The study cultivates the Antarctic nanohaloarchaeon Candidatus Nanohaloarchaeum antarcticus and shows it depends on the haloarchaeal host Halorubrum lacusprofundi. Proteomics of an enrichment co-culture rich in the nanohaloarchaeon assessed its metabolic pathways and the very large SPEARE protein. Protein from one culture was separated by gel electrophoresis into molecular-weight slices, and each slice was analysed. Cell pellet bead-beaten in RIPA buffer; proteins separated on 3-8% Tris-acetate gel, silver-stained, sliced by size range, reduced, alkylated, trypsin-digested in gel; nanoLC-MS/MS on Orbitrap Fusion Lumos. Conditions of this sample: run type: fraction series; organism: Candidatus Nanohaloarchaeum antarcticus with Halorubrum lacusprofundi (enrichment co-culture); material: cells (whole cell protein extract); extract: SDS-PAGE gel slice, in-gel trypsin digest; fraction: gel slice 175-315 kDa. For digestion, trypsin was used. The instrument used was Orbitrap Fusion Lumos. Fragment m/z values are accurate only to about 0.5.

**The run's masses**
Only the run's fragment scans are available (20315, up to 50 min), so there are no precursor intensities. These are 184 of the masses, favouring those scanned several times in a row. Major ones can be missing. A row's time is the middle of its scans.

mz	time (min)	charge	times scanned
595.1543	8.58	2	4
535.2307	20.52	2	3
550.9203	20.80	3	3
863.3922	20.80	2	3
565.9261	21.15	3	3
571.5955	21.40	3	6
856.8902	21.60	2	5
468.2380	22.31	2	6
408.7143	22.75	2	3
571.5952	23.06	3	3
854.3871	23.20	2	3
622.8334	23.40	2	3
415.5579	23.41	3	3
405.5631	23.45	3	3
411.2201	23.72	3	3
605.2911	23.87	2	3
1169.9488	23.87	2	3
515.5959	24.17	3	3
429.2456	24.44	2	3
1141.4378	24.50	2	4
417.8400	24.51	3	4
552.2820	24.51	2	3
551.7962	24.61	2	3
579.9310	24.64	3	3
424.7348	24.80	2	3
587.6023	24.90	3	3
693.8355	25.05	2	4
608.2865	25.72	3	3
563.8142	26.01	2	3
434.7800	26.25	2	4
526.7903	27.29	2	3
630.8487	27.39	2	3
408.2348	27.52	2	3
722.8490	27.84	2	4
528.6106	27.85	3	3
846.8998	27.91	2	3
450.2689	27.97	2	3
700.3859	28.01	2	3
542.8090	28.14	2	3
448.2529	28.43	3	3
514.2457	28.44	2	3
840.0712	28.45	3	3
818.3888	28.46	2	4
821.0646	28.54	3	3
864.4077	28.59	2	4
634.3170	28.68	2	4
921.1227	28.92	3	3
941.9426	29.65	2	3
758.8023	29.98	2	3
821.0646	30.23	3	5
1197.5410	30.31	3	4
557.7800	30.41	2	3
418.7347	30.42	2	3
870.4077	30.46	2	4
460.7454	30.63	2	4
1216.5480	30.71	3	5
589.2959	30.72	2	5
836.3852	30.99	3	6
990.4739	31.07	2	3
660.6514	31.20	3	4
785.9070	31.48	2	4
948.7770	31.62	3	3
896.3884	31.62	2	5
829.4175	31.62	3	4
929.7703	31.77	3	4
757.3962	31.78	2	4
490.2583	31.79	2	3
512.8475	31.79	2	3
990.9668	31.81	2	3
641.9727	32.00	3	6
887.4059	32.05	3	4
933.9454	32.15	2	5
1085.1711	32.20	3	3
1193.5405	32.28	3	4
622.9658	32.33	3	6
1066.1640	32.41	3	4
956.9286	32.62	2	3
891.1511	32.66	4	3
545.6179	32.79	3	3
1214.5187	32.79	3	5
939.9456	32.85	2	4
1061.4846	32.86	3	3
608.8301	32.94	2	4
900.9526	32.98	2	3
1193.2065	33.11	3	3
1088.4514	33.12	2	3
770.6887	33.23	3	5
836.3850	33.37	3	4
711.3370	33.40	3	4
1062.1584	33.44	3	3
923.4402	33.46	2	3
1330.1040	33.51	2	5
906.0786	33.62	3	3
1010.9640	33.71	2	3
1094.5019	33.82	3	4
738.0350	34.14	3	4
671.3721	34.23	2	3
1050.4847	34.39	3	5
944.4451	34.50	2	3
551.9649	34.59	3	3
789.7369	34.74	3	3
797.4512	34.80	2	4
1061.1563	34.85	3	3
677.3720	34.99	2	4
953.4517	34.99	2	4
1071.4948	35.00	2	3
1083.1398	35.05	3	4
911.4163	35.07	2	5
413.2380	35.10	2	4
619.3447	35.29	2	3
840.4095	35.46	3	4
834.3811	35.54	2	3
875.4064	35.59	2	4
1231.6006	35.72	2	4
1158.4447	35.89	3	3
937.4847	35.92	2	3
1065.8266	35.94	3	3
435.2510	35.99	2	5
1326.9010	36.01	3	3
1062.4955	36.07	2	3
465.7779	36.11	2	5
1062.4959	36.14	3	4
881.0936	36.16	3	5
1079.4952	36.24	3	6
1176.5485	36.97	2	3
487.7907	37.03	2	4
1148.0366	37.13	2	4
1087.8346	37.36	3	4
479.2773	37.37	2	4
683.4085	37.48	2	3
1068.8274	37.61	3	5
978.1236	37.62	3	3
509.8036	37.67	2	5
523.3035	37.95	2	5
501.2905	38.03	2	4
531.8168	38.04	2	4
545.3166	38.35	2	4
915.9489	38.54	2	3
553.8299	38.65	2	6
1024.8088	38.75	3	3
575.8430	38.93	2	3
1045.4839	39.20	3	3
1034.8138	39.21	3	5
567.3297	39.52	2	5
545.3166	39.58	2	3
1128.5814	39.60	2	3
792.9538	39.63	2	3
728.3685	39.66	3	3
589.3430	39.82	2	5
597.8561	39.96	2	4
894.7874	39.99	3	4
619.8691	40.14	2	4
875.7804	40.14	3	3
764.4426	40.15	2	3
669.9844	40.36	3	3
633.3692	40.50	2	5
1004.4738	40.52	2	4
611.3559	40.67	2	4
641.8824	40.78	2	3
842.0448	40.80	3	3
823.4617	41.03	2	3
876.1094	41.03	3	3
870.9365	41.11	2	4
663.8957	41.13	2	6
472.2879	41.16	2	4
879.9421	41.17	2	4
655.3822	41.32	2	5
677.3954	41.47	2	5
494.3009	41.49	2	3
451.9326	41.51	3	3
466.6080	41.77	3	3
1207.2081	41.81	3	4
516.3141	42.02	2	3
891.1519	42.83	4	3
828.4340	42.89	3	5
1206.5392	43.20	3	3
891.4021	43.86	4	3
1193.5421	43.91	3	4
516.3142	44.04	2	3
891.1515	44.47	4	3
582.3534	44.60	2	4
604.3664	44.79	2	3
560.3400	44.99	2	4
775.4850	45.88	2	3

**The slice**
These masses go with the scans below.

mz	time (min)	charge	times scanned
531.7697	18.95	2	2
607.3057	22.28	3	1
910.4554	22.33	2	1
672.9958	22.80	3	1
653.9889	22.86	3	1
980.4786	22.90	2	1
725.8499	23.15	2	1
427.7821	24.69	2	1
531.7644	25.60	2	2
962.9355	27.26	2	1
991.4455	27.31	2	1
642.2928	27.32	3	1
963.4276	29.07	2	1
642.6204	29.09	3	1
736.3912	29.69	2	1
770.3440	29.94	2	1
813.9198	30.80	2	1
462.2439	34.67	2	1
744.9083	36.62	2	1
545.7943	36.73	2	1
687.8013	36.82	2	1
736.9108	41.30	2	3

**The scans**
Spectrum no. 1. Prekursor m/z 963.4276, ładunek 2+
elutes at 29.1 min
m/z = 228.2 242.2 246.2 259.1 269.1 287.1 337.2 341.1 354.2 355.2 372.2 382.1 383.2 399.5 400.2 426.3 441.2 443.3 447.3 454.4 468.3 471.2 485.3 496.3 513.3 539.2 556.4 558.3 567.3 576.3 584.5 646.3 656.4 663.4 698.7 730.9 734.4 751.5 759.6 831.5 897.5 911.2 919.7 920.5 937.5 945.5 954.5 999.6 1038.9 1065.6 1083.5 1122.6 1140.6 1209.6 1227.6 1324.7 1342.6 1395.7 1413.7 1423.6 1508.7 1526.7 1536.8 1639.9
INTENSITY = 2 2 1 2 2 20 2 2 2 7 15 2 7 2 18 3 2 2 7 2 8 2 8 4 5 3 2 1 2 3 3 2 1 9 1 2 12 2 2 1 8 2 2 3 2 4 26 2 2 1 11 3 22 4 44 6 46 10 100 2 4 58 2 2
Sequence: N(deam)GNIIADSGEGYASESNAR 70%; NGN(deam)IIADSGEGYASESNAR 25%
The fragments leave the site open.
Marked peaks (top candidate):
1413.7 y14
1526.7 y15
1342.6 y13
1227.6 y12
1140.6 y11
287.1 b3
400.2 b4
372.2 a4
734.4 y7
1083.5 y10
1395.7 y14-H2O
663.4 y6
485.3 a5
897.5 y8
447.3 y4
383.2 b4-NH3
1324.7 y13-H2O
513.3 b5
1508.7 y15-H2O
496.3 b5-NH3
1209.6 y12-H2O
576.3 y5
1122.6 y11-H2O
584.5 b6
1639.9 y16
228.2 y2-H2O
556.4 a6
567.3 b6-NH3

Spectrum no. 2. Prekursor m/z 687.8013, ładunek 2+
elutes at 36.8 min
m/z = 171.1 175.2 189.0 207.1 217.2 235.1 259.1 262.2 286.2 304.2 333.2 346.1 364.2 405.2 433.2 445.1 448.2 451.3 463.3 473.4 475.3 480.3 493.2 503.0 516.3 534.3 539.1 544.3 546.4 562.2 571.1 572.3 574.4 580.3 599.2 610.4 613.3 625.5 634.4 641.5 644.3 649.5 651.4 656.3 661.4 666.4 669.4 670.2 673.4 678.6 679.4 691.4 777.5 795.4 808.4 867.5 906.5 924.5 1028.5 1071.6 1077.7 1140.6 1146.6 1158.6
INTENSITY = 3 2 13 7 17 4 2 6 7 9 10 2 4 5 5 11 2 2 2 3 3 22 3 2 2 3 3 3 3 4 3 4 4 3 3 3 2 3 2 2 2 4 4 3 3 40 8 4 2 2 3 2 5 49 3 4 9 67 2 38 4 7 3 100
Sequence: SESFEEWFASR 99%
Marked peaks:
1158.6 y9
924.5 y7
795.4 y6
666.4 y5
1071.6 y8
480.3 y4
217.2 b2
189.0 a2
333.2 y3
906.5 y7-H2O
304.2 b3
1140.6 y9-H2O
286.2 b3-H2O
262.2 y2
433.2 b4-H2O
777.5 y6-H2O
867.5 a7
649.5 y5-NH3
562.2 b5-H2O
580.3 b5
644.3 y10^2+
451.3 b4
175.2 y1

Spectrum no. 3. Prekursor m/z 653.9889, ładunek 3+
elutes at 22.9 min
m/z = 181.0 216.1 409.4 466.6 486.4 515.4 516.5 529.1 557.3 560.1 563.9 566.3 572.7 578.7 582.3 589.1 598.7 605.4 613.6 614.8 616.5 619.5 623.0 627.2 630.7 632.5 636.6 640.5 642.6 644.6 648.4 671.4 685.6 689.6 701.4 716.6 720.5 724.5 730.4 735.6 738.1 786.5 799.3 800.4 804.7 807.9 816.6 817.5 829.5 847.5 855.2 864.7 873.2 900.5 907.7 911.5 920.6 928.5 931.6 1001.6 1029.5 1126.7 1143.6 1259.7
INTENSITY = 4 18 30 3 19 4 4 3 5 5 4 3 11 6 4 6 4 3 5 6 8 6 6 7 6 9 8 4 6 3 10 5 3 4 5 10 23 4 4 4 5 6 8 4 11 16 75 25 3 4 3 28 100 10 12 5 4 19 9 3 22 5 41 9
Sequence: SQLGDRDGAENPPHPIEK 99%
Marked peaks:
873.2 y16^2+
816.6 y15^2+
1143.6 b11
409.4 y7^2+
817.5 y7
720.5 y6
1029.5 b10
486.4 y4
216.1 b2
907.7 b17^2+
572.7 b11^2+
648.4 precursor-H2O^3+
900.5 b9
931.6 y8
786.5 b15^2+
738.1 b14^2+
730.4 y13^2+
515.4 b10^2+
829.5 b8
605.4 y5-H2O
566.3 y10^2+

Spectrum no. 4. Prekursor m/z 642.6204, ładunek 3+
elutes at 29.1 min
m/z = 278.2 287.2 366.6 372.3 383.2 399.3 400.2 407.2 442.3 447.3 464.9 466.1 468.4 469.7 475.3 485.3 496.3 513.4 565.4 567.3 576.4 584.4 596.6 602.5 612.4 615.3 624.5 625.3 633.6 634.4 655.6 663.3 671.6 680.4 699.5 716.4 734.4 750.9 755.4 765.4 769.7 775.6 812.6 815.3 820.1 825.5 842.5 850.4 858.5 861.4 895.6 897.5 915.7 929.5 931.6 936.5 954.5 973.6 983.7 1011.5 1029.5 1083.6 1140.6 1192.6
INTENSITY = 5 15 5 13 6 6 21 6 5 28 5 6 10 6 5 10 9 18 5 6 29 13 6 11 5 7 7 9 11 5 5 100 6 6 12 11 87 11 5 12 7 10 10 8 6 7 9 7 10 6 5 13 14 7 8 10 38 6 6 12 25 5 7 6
Sequence: N(deam)GNIIADSGEGYASESNAR 50%; NGN(deam)IIADSGEGYASESNAR 40%
The fragments leave the site open.
Marked peaks (top candidate):
663.3 y6
734.4 y7
954.5 y9
576.4 y5
447.3 y4
1029.5 b11
400.2 b4
513.4 b5
287.2 b3
372.3 a4
897.5 y8
584.4 b6
699.5 b7
1011.5 b11-H2O
716.4 y7-H2O
485.3 a5
936.5 y9-H2O
496.3 b5-NH3
1140.6 y11
383.2 b4-NH3
1192.6 b12
567.3 b6-NH3
1083.6 y10

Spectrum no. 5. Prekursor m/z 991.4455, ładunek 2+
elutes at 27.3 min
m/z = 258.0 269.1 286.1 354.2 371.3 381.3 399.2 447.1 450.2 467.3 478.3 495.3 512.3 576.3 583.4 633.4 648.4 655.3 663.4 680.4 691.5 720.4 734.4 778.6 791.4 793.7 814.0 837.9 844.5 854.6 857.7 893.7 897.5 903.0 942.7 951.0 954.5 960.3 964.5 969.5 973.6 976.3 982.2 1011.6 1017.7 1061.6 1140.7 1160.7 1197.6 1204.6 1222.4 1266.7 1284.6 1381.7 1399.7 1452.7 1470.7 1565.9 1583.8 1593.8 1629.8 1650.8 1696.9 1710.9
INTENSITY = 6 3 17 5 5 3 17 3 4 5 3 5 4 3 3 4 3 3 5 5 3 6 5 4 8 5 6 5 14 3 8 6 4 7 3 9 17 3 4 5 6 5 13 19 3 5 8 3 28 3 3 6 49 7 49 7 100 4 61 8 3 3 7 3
Sequence: NGNIIADSGE(cam)GYASESNAR 55%; NGNIIADSGEGYASE(cam)SNAR 15%
The fragments leave the site open.
Marked peaks (top candidate):
1470.7 y14
1583.8 y15
1284.6 y12
1399.7 y13
1197.6 y11
1011.6 b10-NH3
954.5 y9
399.2 b4
286.1 b3
982.2 precursor-H2O^2+
1140.7 y10
1452.7 y14-H2O
1381.7 y13-H2O
1696.9 y16
1266.7 y12-H2O
371.3 a4
734.4 y7
663.4 y6
680.4 b7-H2O
495.3 b5-NH3
897.5 y8
1565.9 y15-H2O
512.3 b5
269.1 b3-NH3
576.3 y5
583.4 b6
381.3 b4-H2O

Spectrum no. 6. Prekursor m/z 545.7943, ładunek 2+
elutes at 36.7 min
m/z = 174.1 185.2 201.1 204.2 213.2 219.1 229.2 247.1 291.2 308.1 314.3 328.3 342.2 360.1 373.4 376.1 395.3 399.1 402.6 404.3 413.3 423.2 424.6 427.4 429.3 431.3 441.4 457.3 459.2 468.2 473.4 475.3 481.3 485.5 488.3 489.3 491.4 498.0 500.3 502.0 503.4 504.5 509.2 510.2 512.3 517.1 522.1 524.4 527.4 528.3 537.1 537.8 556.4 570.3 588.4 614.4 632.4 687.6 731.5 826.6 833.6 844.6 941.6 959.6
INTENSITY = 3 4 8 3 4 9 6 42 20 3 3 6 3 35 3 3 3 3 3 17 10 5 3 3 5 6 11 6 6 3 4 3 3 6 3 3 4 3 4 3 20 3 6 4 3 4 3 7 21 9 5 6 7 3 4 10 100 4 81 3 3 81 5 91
Sequence: MDLVEVISGK 99%
Marked peaks:
632.4 y6
959.6 y9
731.5 y7
844.6 y8
247.1 b2
360.1 b3
503.4 y5
291.2 y3
404.3 y4
441.4 b4-H2O
614.4 y6-H2O
219.1 a2
431.3 a4
459.2 b4
229.2 b2-H2O
941.6 y9-H2O
588.4 b5
342.2 b3-H2O
504.5 y5 isotope
826.6 y8-H2O
570.3 b5-H2O
204.2 y2

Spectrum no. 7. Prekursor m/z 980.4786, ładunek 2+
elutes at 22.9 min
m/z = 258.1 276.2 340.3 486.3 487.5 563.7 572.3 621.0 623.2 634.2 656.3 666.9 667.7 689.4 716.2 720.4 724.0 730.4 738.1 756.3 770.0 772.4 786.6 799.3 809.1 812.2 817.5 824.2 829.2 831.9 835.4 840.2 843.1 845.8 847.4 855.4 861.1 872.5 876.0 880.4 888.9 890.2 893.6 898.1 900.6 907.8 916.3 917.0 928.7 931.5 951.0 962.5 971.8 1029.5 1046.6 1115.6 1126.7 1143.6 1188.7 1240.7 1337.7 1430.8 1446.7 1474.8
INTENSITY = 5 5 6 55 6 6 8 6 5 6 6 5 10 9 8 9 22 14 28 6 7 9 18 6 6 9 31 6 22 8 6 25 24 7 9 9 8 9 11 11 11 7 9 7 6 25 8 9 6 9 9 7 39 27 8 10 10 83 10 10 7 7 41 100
Same neutral mass as scan 3, in a different charge state and at about the same time. The peaks in common include scan 3's b11^2+, b14^2+, b15^2+, y4, y6, y7, y8 and y13^2+.
Sequence: SQLGDRDGAENPPHPIEK 99%
Marked peaks:
1474.8 b14
1143.6 b11
486.3 y4
1446.7 a14
971.8 precursor-H2O^2+
817.5 y7
738.1 b14^2+
1029.5 b10
843.1 b16^2+
786.6 b15^2+
730.4 y13^2+
1188.7 y11
1240.7 b12
931.5 y8
720.4 y6
772.4 b7
572.3 b11^2+
1337.7 b13
621.0 b12^2+
487.5 y4 isotope
900.6 b9
258.1 y2-H2O
276.2 y2

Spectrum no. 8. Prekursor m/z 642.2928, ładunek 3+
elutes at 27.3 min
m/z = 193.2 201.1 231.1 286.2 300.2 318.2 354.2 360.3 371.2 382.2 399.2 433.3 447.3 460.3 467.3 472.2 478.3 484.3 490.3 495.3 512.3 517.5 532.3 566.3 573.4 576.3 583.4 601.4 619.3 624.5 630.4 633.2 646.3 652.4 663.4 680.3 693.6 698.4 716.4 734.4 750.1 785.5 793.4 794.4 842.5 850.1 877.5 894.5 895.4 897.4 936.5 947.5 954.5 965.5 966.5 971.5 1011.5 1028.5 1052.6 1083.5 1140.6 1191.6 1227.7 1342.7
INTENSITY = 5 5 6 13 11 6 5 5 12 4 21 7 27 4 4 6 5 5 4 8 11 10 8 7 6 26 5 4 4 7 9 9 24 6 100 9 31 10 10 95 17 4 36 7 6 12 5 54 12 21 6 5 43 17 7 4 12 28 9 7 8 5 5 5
Sequence: NGNIIADSGEGYASESNAR 99%
Marked peaks:
663.4 y6
734.4 y7
954.5 y9
1028.5 b11
447.3 y4
576.3 y5
646.3 y6-NH3
399.2 b4
897.4 y8
286.2 b3
371.2 a4
512.3 b5
698.4 b7
716.4 y7-H2O
680.3 b7-H2O
1140.6 y11
495.3 b5-NH3
566.3 b6-NH3
1083.5 y10
842.5 b9
936.5 y9-H2O
583.4 b6
1191.6 b12
360.3 y3
1227.7 y12
484.3 a5
1342.7 y13
877.5 y17^2+
971.5 b10
785.5 b8
382.2 b4-NH3

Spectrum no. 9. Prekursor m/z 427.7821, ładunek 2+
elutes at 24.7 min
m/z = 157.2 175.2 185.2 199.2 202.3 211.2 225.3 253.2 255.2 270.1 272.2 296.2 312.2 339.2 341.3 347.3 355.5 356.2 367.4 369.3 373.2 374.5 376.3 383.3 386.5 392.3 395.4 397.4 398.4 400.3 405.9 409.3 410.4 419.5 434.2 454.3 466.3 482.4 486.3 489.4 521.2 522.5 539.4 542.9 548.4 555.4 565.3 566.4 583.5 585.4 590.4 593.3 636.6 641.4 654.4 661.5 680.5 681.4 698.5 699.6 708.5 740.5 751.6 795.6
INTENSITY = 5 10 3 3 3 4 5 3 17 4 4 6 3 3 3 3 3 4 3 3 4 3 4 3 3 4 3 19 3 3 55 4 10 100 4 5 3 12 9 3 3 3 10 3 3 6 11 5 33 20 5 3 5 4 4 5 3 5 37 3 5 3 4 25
Sequence: RLVITPR 99%
Marked peaks:
698.5 y6
583.5 b5
585.4 y5
255.2 y2-NH3
482.4 b4
565.3 b5-H2O
175.2 y1
486.3 y4
157.2 y1-H2O
681.4 y6-NH3
272.2 y2
356.2 y3-NH3
373.2 y3
369.3 b3
253.2 b2-NH3
341.3 a3
699.6 y6 isotope

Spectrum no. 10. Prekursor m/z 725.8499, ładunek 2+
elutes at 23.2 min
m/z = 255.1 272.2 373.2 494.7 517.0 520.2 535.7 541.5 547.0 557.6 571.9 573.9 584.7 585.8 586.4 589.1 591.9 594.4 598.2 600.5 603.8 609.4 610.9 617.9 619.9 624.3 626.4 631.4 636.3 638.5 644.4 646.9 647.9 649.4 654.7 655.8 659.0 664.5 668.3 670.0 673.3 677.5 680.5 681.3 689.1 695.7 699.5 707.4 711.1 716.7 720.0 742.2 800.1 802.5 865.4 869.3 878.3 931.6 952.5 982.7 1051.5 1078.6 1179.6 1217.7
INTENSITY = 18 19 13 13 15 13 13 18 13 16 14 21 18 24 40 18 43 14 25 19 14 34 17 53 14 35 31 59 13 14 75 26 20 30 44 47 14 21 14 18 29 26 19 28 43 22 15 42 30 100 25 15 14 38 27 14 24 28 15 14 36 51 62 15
Sequence: SERFESESVQPR 99%
Marked peaks:
716.7 precursor-H2O^2+
1179.6 b10
631.4 b5-H2O
617.9 y10^2+
1078.6 y9
586.4 y5
802.5 y7
1051.5 b9
649.4 b5
931.6 y8
865.4 b7
272.2 y2
952.5 b8
1217.7 y10-NH3
373.2 b3
520.2 b4

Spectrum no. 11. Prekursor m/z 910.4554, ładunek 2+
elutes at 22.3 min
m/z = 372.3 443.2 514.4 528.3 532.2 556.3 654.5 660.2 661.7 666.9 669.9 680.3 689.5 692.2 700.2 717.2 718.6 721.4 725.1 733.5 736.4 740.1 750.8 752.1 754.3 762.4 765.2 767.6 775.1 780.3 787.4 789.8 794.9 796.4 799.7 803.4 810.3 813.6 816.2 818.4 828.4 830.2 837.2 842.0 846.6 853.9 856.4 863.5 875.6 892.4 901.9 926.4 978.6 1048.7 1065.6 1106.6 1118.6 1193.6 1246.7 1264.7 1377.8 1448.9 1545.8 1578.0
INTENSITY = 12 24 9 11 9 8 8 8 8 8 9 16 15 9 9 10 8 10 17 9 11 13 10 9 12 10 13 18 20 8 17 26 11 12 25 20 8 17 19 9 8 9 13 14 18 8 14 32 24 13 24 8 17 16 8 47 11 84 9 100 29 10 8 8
Sequence: LEEALASGADSSEREKK 99%
Marked peaks:
1264.7 y12
1193.6 y11
1106.6 y10
863.5 y7
1377.8 y13
789.8 y15^2+
443.2 b4
978.6 y8
725.1 y14^2+
689.5 y5 or y13^2+
372.3 b3
528.3 a5
1448.9 y14
1246.7 y12-H2O
1545.8 b15
556.3 b5
1578.0 y15

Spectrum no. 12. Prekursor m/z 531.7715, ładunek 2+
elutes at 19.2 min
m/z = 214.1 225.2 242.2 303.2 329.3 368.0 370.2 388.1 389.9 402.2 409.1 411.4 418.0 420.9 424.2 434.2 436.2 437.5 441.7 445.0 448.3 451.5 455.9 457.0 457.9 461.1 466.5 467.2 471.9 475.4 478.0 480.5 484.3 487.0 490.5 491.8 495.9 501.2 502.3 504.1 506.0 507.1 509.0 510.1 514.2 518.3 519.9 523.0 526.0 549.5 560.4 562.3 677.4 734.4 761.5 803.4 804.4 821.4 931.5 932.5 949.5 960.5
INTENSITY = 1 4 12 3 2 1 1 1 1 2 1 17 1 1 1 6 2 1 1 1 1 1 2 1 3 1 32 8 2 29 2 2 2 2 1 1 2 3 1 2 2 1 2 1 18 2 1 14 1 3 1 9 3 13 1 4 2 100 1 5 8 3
Sequence: IQAGDKM(ox)AGR 75%
Marked peaks:
821.4 y8
466.5 y9-H2O^2+
475.4 y9^2+
411.4 y8^2+
523.0 precursor-H2O^2+
242.2 b2
949.5 y9
467.2 b5-H2O
932.5 y9-NH3
225.2 b2-NH3
303.2 y3
402.2 y8-H2O^2+

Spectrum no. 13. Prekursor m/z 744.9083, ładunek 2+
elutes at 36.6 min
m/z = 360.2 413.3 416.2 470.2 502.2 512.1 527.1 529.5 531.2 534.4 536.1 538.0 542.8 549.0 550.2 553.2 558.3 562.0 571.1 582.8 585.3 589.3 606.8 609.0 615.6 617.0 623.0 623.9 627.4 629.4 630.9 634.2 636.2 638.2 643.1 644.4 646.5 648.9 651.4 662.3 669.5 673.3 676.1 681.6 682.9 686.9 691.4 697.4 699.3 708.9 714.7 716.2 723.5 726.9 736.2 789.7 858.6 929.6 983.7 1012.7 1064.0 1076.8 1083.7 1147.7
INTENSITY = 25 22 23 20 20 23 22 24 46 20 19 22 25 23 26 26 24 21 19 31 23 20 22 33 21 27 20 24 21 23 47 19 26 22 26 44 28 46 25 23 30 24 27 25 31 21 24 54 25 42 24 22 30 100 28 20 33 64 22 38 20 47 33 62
Sequence: GGNLAM(ox)ATILDGIVK 99%
Marked peaks:
929.6 y9
1147.7 y11
1076.8 y10
630.9 y12^2+
531.2 y5
644.4 y6
858.6 y8
736.2 precursor-H2O^2+
416.2 y4
413.3 b5
627.4 y6-NH3

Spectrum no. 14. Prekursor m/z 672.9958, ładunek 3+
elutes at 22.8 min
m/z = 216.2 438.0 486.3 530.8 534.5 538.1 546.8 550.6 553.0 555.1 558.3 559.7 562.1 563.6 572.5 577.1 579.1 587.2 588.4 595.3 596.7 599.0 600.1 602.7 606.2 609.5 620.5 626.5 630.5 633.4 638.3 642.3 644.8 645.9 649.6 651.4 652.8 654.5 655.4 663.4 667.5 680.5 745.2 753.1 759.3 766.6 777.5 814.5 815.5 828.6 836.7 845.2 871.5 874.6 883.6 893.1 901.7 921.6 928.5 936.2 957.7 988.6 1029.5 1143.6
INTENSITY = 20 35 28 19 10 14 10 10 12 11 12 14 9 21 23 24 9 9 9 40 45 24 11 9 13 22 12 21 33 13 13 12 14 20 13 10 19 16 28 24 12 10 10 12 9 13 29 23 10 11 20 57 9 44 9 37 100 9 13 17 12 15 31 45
Against scan 3, the neutral mass is about 57.02 Da heavier. Shared peaks include scan 3's b2, b10, b11, b11^2+ and y4. Moved by the same mass, divided by the ion's charge: scan 3's b14^2+ to 766.6, b17^2+ to 936.2, y6 to 777.5, y7 to 874.6, y7^2+ to 438.0.
Sequence: SQLGDRDGAENPPH(cam)PIEK 75%
Marked peaks:
901.7 y16^2+
845.2 y15^2+
1143.6 b11
874.6 y7
438.0 y7^2+
1029.5 b10
777.5 y6
486.3 y4
663.4 y5-NH3
572.5 b11^2+
216.2 b2
936.2 b17^2+
988.6 y8
559.7 y9^2+
766.6 b14^2+
680.5 y5
871.5 b16^2+

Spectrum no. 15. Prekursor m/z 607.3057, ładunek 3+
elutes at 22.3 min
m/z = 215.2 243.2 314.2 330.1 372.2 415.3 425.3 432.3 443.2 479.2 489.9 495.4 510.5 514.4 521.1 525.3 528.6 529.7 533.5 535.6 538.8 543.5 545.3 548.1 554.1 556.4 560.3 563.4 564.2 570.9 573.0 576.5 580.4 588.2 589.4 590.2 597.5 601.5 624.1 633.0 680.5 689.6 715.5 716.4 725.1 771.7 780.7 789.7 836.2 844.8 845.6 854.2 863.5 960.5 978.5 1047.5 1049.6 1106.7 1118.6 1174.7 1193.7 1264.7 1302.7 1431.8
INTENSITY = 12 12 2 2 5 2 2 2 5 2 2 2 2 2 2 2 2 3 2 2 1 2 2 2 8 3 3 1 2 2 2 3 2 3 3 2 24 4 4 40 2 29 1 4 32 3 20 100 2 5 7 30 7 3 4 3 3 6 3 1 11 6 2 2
Same neutral mass as scan 11, at another charge and at about the same time. The peaks in common include that scan's b5, y7, y8, y10, y11, y12, y14^2+ and y15^2+.
Sequence: LEEALASGADSSEREKK 99%
Marked peaks:
789.7 y15^2+
633.0 y12^2+
725.1 y14^2+
854.2 y16^2+
689.6 y13^2+ or y5
597.5 y11^2+
780.7 y15-H2O^2+
215.2 a2
243.2 b2
1193.7 y11
554.1 y10^2+
863.5 y7
1106.7 y10
1264.7 y12
443.2 b4
372.2 b3
978.5 y8
601.5 precursor-H2O^3+
560.3 y4
960.5 y8-H2O
1049.6 y9
556.4 b5
432.3 y7^2+

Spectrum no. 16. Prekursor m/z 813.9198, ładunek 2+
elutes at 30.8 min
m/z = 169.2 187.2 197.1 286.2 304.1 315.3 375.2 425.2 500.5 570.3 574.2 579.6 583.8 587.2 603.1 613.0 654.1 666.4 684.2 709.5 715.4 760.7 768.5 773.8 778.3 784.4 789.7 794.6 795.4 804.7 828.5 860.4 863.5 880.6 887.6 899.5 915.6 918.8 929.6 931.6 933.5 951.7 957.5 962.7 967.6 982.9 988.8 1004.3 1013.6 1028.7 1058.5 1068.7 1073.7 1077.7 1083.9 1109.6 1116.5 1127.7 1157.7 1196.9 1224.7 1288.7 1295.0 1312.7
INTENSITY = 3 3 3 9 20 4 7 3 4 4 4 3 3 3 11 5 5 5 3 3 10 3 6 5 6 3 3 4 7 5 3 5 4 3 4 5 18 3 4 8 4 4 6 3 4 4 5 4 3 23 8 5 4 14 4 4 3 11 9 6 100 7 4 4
Sequence: TSDVPVLTVRQPADE 99%
Marked peaks:
1224.7 y11
1028.7 y9
304.1 b3
915.6 y8
1127.7 y10
715.4 y6
286.2 b3-H2O
375.2 a4
1196.9 b11
613.0 y11^2+
1068.7 b10

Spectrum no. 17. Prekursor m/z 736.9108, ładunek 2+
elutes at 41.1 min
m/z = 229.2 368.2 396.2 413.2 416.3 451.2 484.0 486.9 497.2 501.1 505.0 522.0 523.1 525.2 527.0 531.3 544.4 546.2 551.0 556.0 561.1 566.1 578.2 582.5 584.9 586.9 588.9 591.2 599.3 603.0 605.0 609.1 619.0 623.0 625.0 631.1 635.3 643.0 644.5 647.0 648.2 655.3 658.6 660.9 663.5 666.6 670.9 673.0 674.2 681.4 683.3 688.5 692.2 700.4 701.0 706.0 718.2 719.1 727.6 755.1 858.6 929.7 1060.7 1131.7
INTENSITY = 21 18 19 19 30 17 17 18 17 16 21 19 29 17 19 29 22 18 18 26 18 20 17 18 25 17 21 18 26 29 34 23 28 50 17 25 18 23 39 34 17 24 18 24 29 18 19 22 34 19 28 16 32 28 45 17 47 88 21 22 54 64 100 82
Relative to scan 13, the neutral mass is about 16.00 Da lighter. Shared peaks include that scan's b5, y4, y5, y6, y8 and y9. Moved by the same mass, divided by the ion's charge: that scan's y10 to 1060.7, y11 to 1131.7, y12^2+ to 623.0.
Sequence: GGNLAMATILDGIVK 99%
Marked peaks:
1060.7 y10
1131.7 y11
929.7 y9
858.6 y8
623.0 y12^2+
644.5 y6
416.3 y4
531.3 y5
544.4 b6
229.2 b3
413.2 b5
396.2 b5-NH3

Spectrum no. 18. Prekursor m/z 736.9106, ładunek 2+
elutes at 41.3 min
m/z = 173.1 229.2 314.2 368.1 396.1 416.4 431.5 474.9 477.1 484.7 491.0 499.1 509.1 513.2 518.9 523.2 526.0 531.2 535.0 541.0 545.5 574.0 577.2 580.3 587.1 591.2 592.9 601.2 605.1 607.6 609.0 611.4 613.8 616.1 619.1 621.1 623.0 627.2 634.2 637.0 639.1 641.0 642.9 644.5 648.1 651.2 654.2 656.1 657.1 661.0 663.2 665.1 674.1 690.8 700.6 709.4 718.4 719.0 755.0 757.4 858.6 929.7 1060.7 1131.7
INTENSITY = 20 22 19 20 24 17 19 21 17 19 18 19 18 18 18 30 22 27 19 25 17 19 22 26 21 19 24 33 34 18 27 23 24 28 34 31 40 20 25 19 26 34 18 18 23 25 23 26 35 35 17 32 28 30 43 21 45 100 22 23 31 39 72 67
Same precursor as scan 17 and at about the same time. Recurring here: that scan's b3, y4, y6, y8, y9, y10, y11 and y12^2+.
Sequence: GGNLAMATILDGIVK 99%
Marked peaks:
1060.7 y10
1131.7 y11
623.0 y12^2+
929.7 y9
858.6 y8
229.2 b3
314.2 a4
644.5 y6
416.4 y4

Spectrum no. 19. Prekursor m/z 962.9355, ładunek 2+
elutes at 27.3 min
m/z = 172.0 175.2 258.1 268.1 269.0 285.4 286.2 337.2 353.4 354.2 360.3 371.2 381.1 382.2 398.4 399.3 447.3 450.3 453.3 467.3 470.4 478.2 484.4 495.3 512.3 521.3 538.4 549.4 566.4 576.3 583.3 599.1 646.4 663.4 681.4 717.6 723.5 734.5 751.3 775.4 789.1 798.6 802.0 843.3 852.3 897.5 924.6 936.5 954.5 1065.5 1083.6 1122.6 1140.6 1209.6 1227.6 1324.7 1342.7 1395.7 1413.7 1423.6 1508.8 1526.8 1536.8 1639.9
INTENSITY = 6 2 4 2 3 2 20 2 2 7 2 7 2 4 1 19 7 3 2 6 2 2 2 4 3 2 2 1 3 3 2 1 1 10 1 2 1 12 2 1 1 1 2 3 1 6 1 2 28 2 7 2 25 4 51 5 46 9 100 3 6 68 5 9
The same neutral mass as scan 8, at another charge and at about the same time. The peaks in common include scan 8's y5, y6, y7, y8, y10, y11, y12 and y13.
Sequence: NGNIIADSGEGYASESNAR 99%
Marked peaks:
1413.7 y14
1526.8 y15
1227.6 y12
1342.7 y13
1140.6 y11
286.2 b3
399.3 b4
734.5 y7
663.4 y6
1639.9 y16
1395.7 y14-H2O
447.3 y4
371.2 a4
1083.6 y10
1508.8 y15-H2O
897.5 y8
172.0 b2
1324.7 y13-H2O
1209.6 y12-H2O
382.2 b4-NH3
258.1 a3
495.3 b5-NH3
576.3 y5
566.4 b6-NH3
269.0 b3-NH3
512.3 b5
936.5 y9-H2O
360.3 y3
1065.5 y10-H2O
1122.6 y11-H2O
175.2 y1
681.4 b7-NH3

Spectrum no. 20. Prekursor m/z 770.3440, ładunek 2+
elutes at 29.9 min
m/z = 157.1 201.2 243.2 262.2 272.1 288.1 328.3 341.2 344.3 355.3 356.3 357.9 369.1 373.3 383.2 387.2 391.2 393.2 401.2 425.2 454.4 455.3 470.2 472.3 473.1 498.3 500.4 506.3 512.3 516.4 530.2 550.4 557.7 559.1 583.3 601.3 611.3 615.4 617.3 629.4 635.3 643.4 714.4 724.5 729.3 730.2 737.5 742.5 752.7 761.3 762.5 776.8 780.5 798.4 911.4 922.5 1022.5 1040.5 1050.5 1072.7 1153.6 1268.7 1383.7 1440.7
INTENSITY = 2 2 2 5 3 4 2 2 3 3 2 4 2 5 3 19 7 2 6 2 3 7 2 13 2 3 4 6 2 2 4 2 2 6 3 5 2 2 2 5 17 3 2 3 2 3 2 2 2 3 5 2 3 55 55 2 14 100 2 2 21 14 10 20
Sequence: unassigned

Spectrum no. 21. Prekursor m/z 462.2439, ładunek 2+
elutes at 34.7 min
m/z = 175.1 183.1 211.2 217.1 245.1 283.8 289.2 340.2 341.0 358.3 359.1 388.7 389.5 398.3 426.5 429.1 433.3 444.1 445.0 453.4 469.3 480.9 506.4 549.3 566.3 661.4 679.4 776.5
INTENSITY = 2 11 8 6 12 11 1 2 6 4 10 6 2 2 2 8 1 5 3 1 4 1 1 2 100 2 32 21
Sequence: FPLPYMR 99%
Marked peaks:
566.3 y4
679.4 y5
776.5 y6
245.1 b2
283.8 y4^2+
217.1 a2
388.7 y6^2+
358.3 b3
469.3 y3
549.3 y4-NH3
175.1 y1
340.2 b3-H2O

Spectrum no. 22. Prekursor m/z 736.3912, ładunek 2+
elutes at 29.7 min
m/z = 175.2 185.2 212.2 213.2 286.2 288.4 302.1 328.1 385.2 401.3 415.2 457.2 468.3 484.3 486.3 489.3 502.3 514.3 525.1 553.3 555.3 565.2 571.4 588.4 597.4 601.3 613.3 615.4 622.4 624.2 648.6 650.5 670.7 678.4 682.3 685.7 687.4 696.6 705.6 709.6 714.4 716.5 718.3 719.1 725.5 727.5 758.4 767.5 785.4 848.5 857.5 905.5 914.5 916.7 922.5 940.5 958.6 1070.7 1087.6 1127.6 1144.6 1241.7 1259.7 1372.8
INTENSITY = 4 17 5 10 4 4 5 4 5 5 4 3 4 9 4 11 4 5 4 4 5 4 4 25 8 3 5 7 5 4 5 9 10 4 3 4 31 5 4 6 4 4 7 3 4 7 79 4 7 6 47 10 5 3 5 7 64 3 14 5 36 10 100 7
Sequence: VLDGETVAVVNAER 99%
Marked peaks:
1259.7 y12
758.4 y7
958.6 y9
857.5 y8
1144.6 y11
687.4 y6
588.4 y5
185.2 a2
1087.6 y10
489.3 y4
1241.7 y12-H2O
213.2 b2
597.4 b6-H2O
727.5 precursor-H2O^2+
940.5 y9-H2O
1372.8 y13
785.4 b8
615.4 b6
514.3 b5
1127.6 y11-NH3
385.2 b4
175.2 y1
328.1 b3
486.3 a5
767.5 b8-H2O
714.4 b7
571.4 y5-NH3
286.2 y2-H2O
1070.7 y10-NH3

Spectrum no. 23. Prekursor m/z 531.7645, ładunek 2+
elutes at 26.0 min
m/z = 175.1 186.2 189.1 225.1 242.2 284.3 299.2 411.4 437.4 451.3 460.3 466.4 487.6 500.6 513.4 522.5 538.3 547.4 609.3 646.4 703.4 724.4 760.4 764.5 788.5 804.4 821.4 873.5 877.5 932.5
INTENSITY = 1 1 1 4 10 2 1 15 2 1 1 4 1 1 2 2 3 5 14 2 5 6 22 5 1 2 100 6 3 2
Sequence: IQPDASFER 99%
Marked peaks:
821.4 y7
411.4 y7^2+
609.3 y5
242.2 b2
724.4 y6
466.4 y8-H2O^2+
225.1 b2-NH3
538.3 y4
932.5 y8-NH3
804.4 y7-NH3
437.4 b4-NH3
175.1 y1
451.3 y3

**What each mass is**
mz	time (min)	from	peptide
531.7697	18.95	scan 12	IQAGDKM(ox)AGR (uncertain)
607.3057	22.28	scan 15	LEEALASGADSSEREKK
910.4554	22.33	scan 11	LEEALASGADSSEREKK
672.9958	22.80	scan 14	SQLGDRDGAENPPH(cam)PIEK (uncertain)
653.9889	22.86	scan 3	SQLGDRDGAENPPHPIEK
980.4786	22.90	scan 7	SQLGDRDGAENPPHPIEK
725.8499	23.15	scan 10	SERFESESVQPR
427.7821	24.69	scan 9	RLVITPR
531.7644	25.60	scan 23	IQPDASFER
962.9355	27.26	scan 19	NGNIIADSGEGYASESNAR
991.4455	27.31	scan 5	NGNIIADSGE(cam)GYASESNAR (uncertain)
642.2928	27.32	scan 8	NGNIIADSGEGYASESNAR
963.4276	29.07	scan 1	N(deam)GNIIADSGEGYASESNAR (site uncertain)
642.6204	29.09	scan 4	N(deam)GNIIADSGEGYASESNAR (site uncertain)
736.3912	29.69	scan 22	VLDGETVAVVNAER
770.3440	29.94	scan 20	unlabelled
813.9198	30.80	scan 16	TSDVPVLTVRQPADE
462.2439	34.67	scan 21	FPLPYMR
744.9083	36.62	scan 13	GGNLAM(ox)ATILDGIVK
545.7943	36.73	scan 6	MDLVEVISGK
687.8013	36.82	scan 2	SESFEEWFASR
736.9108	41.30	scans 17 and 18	GGNLAMATILDGIVK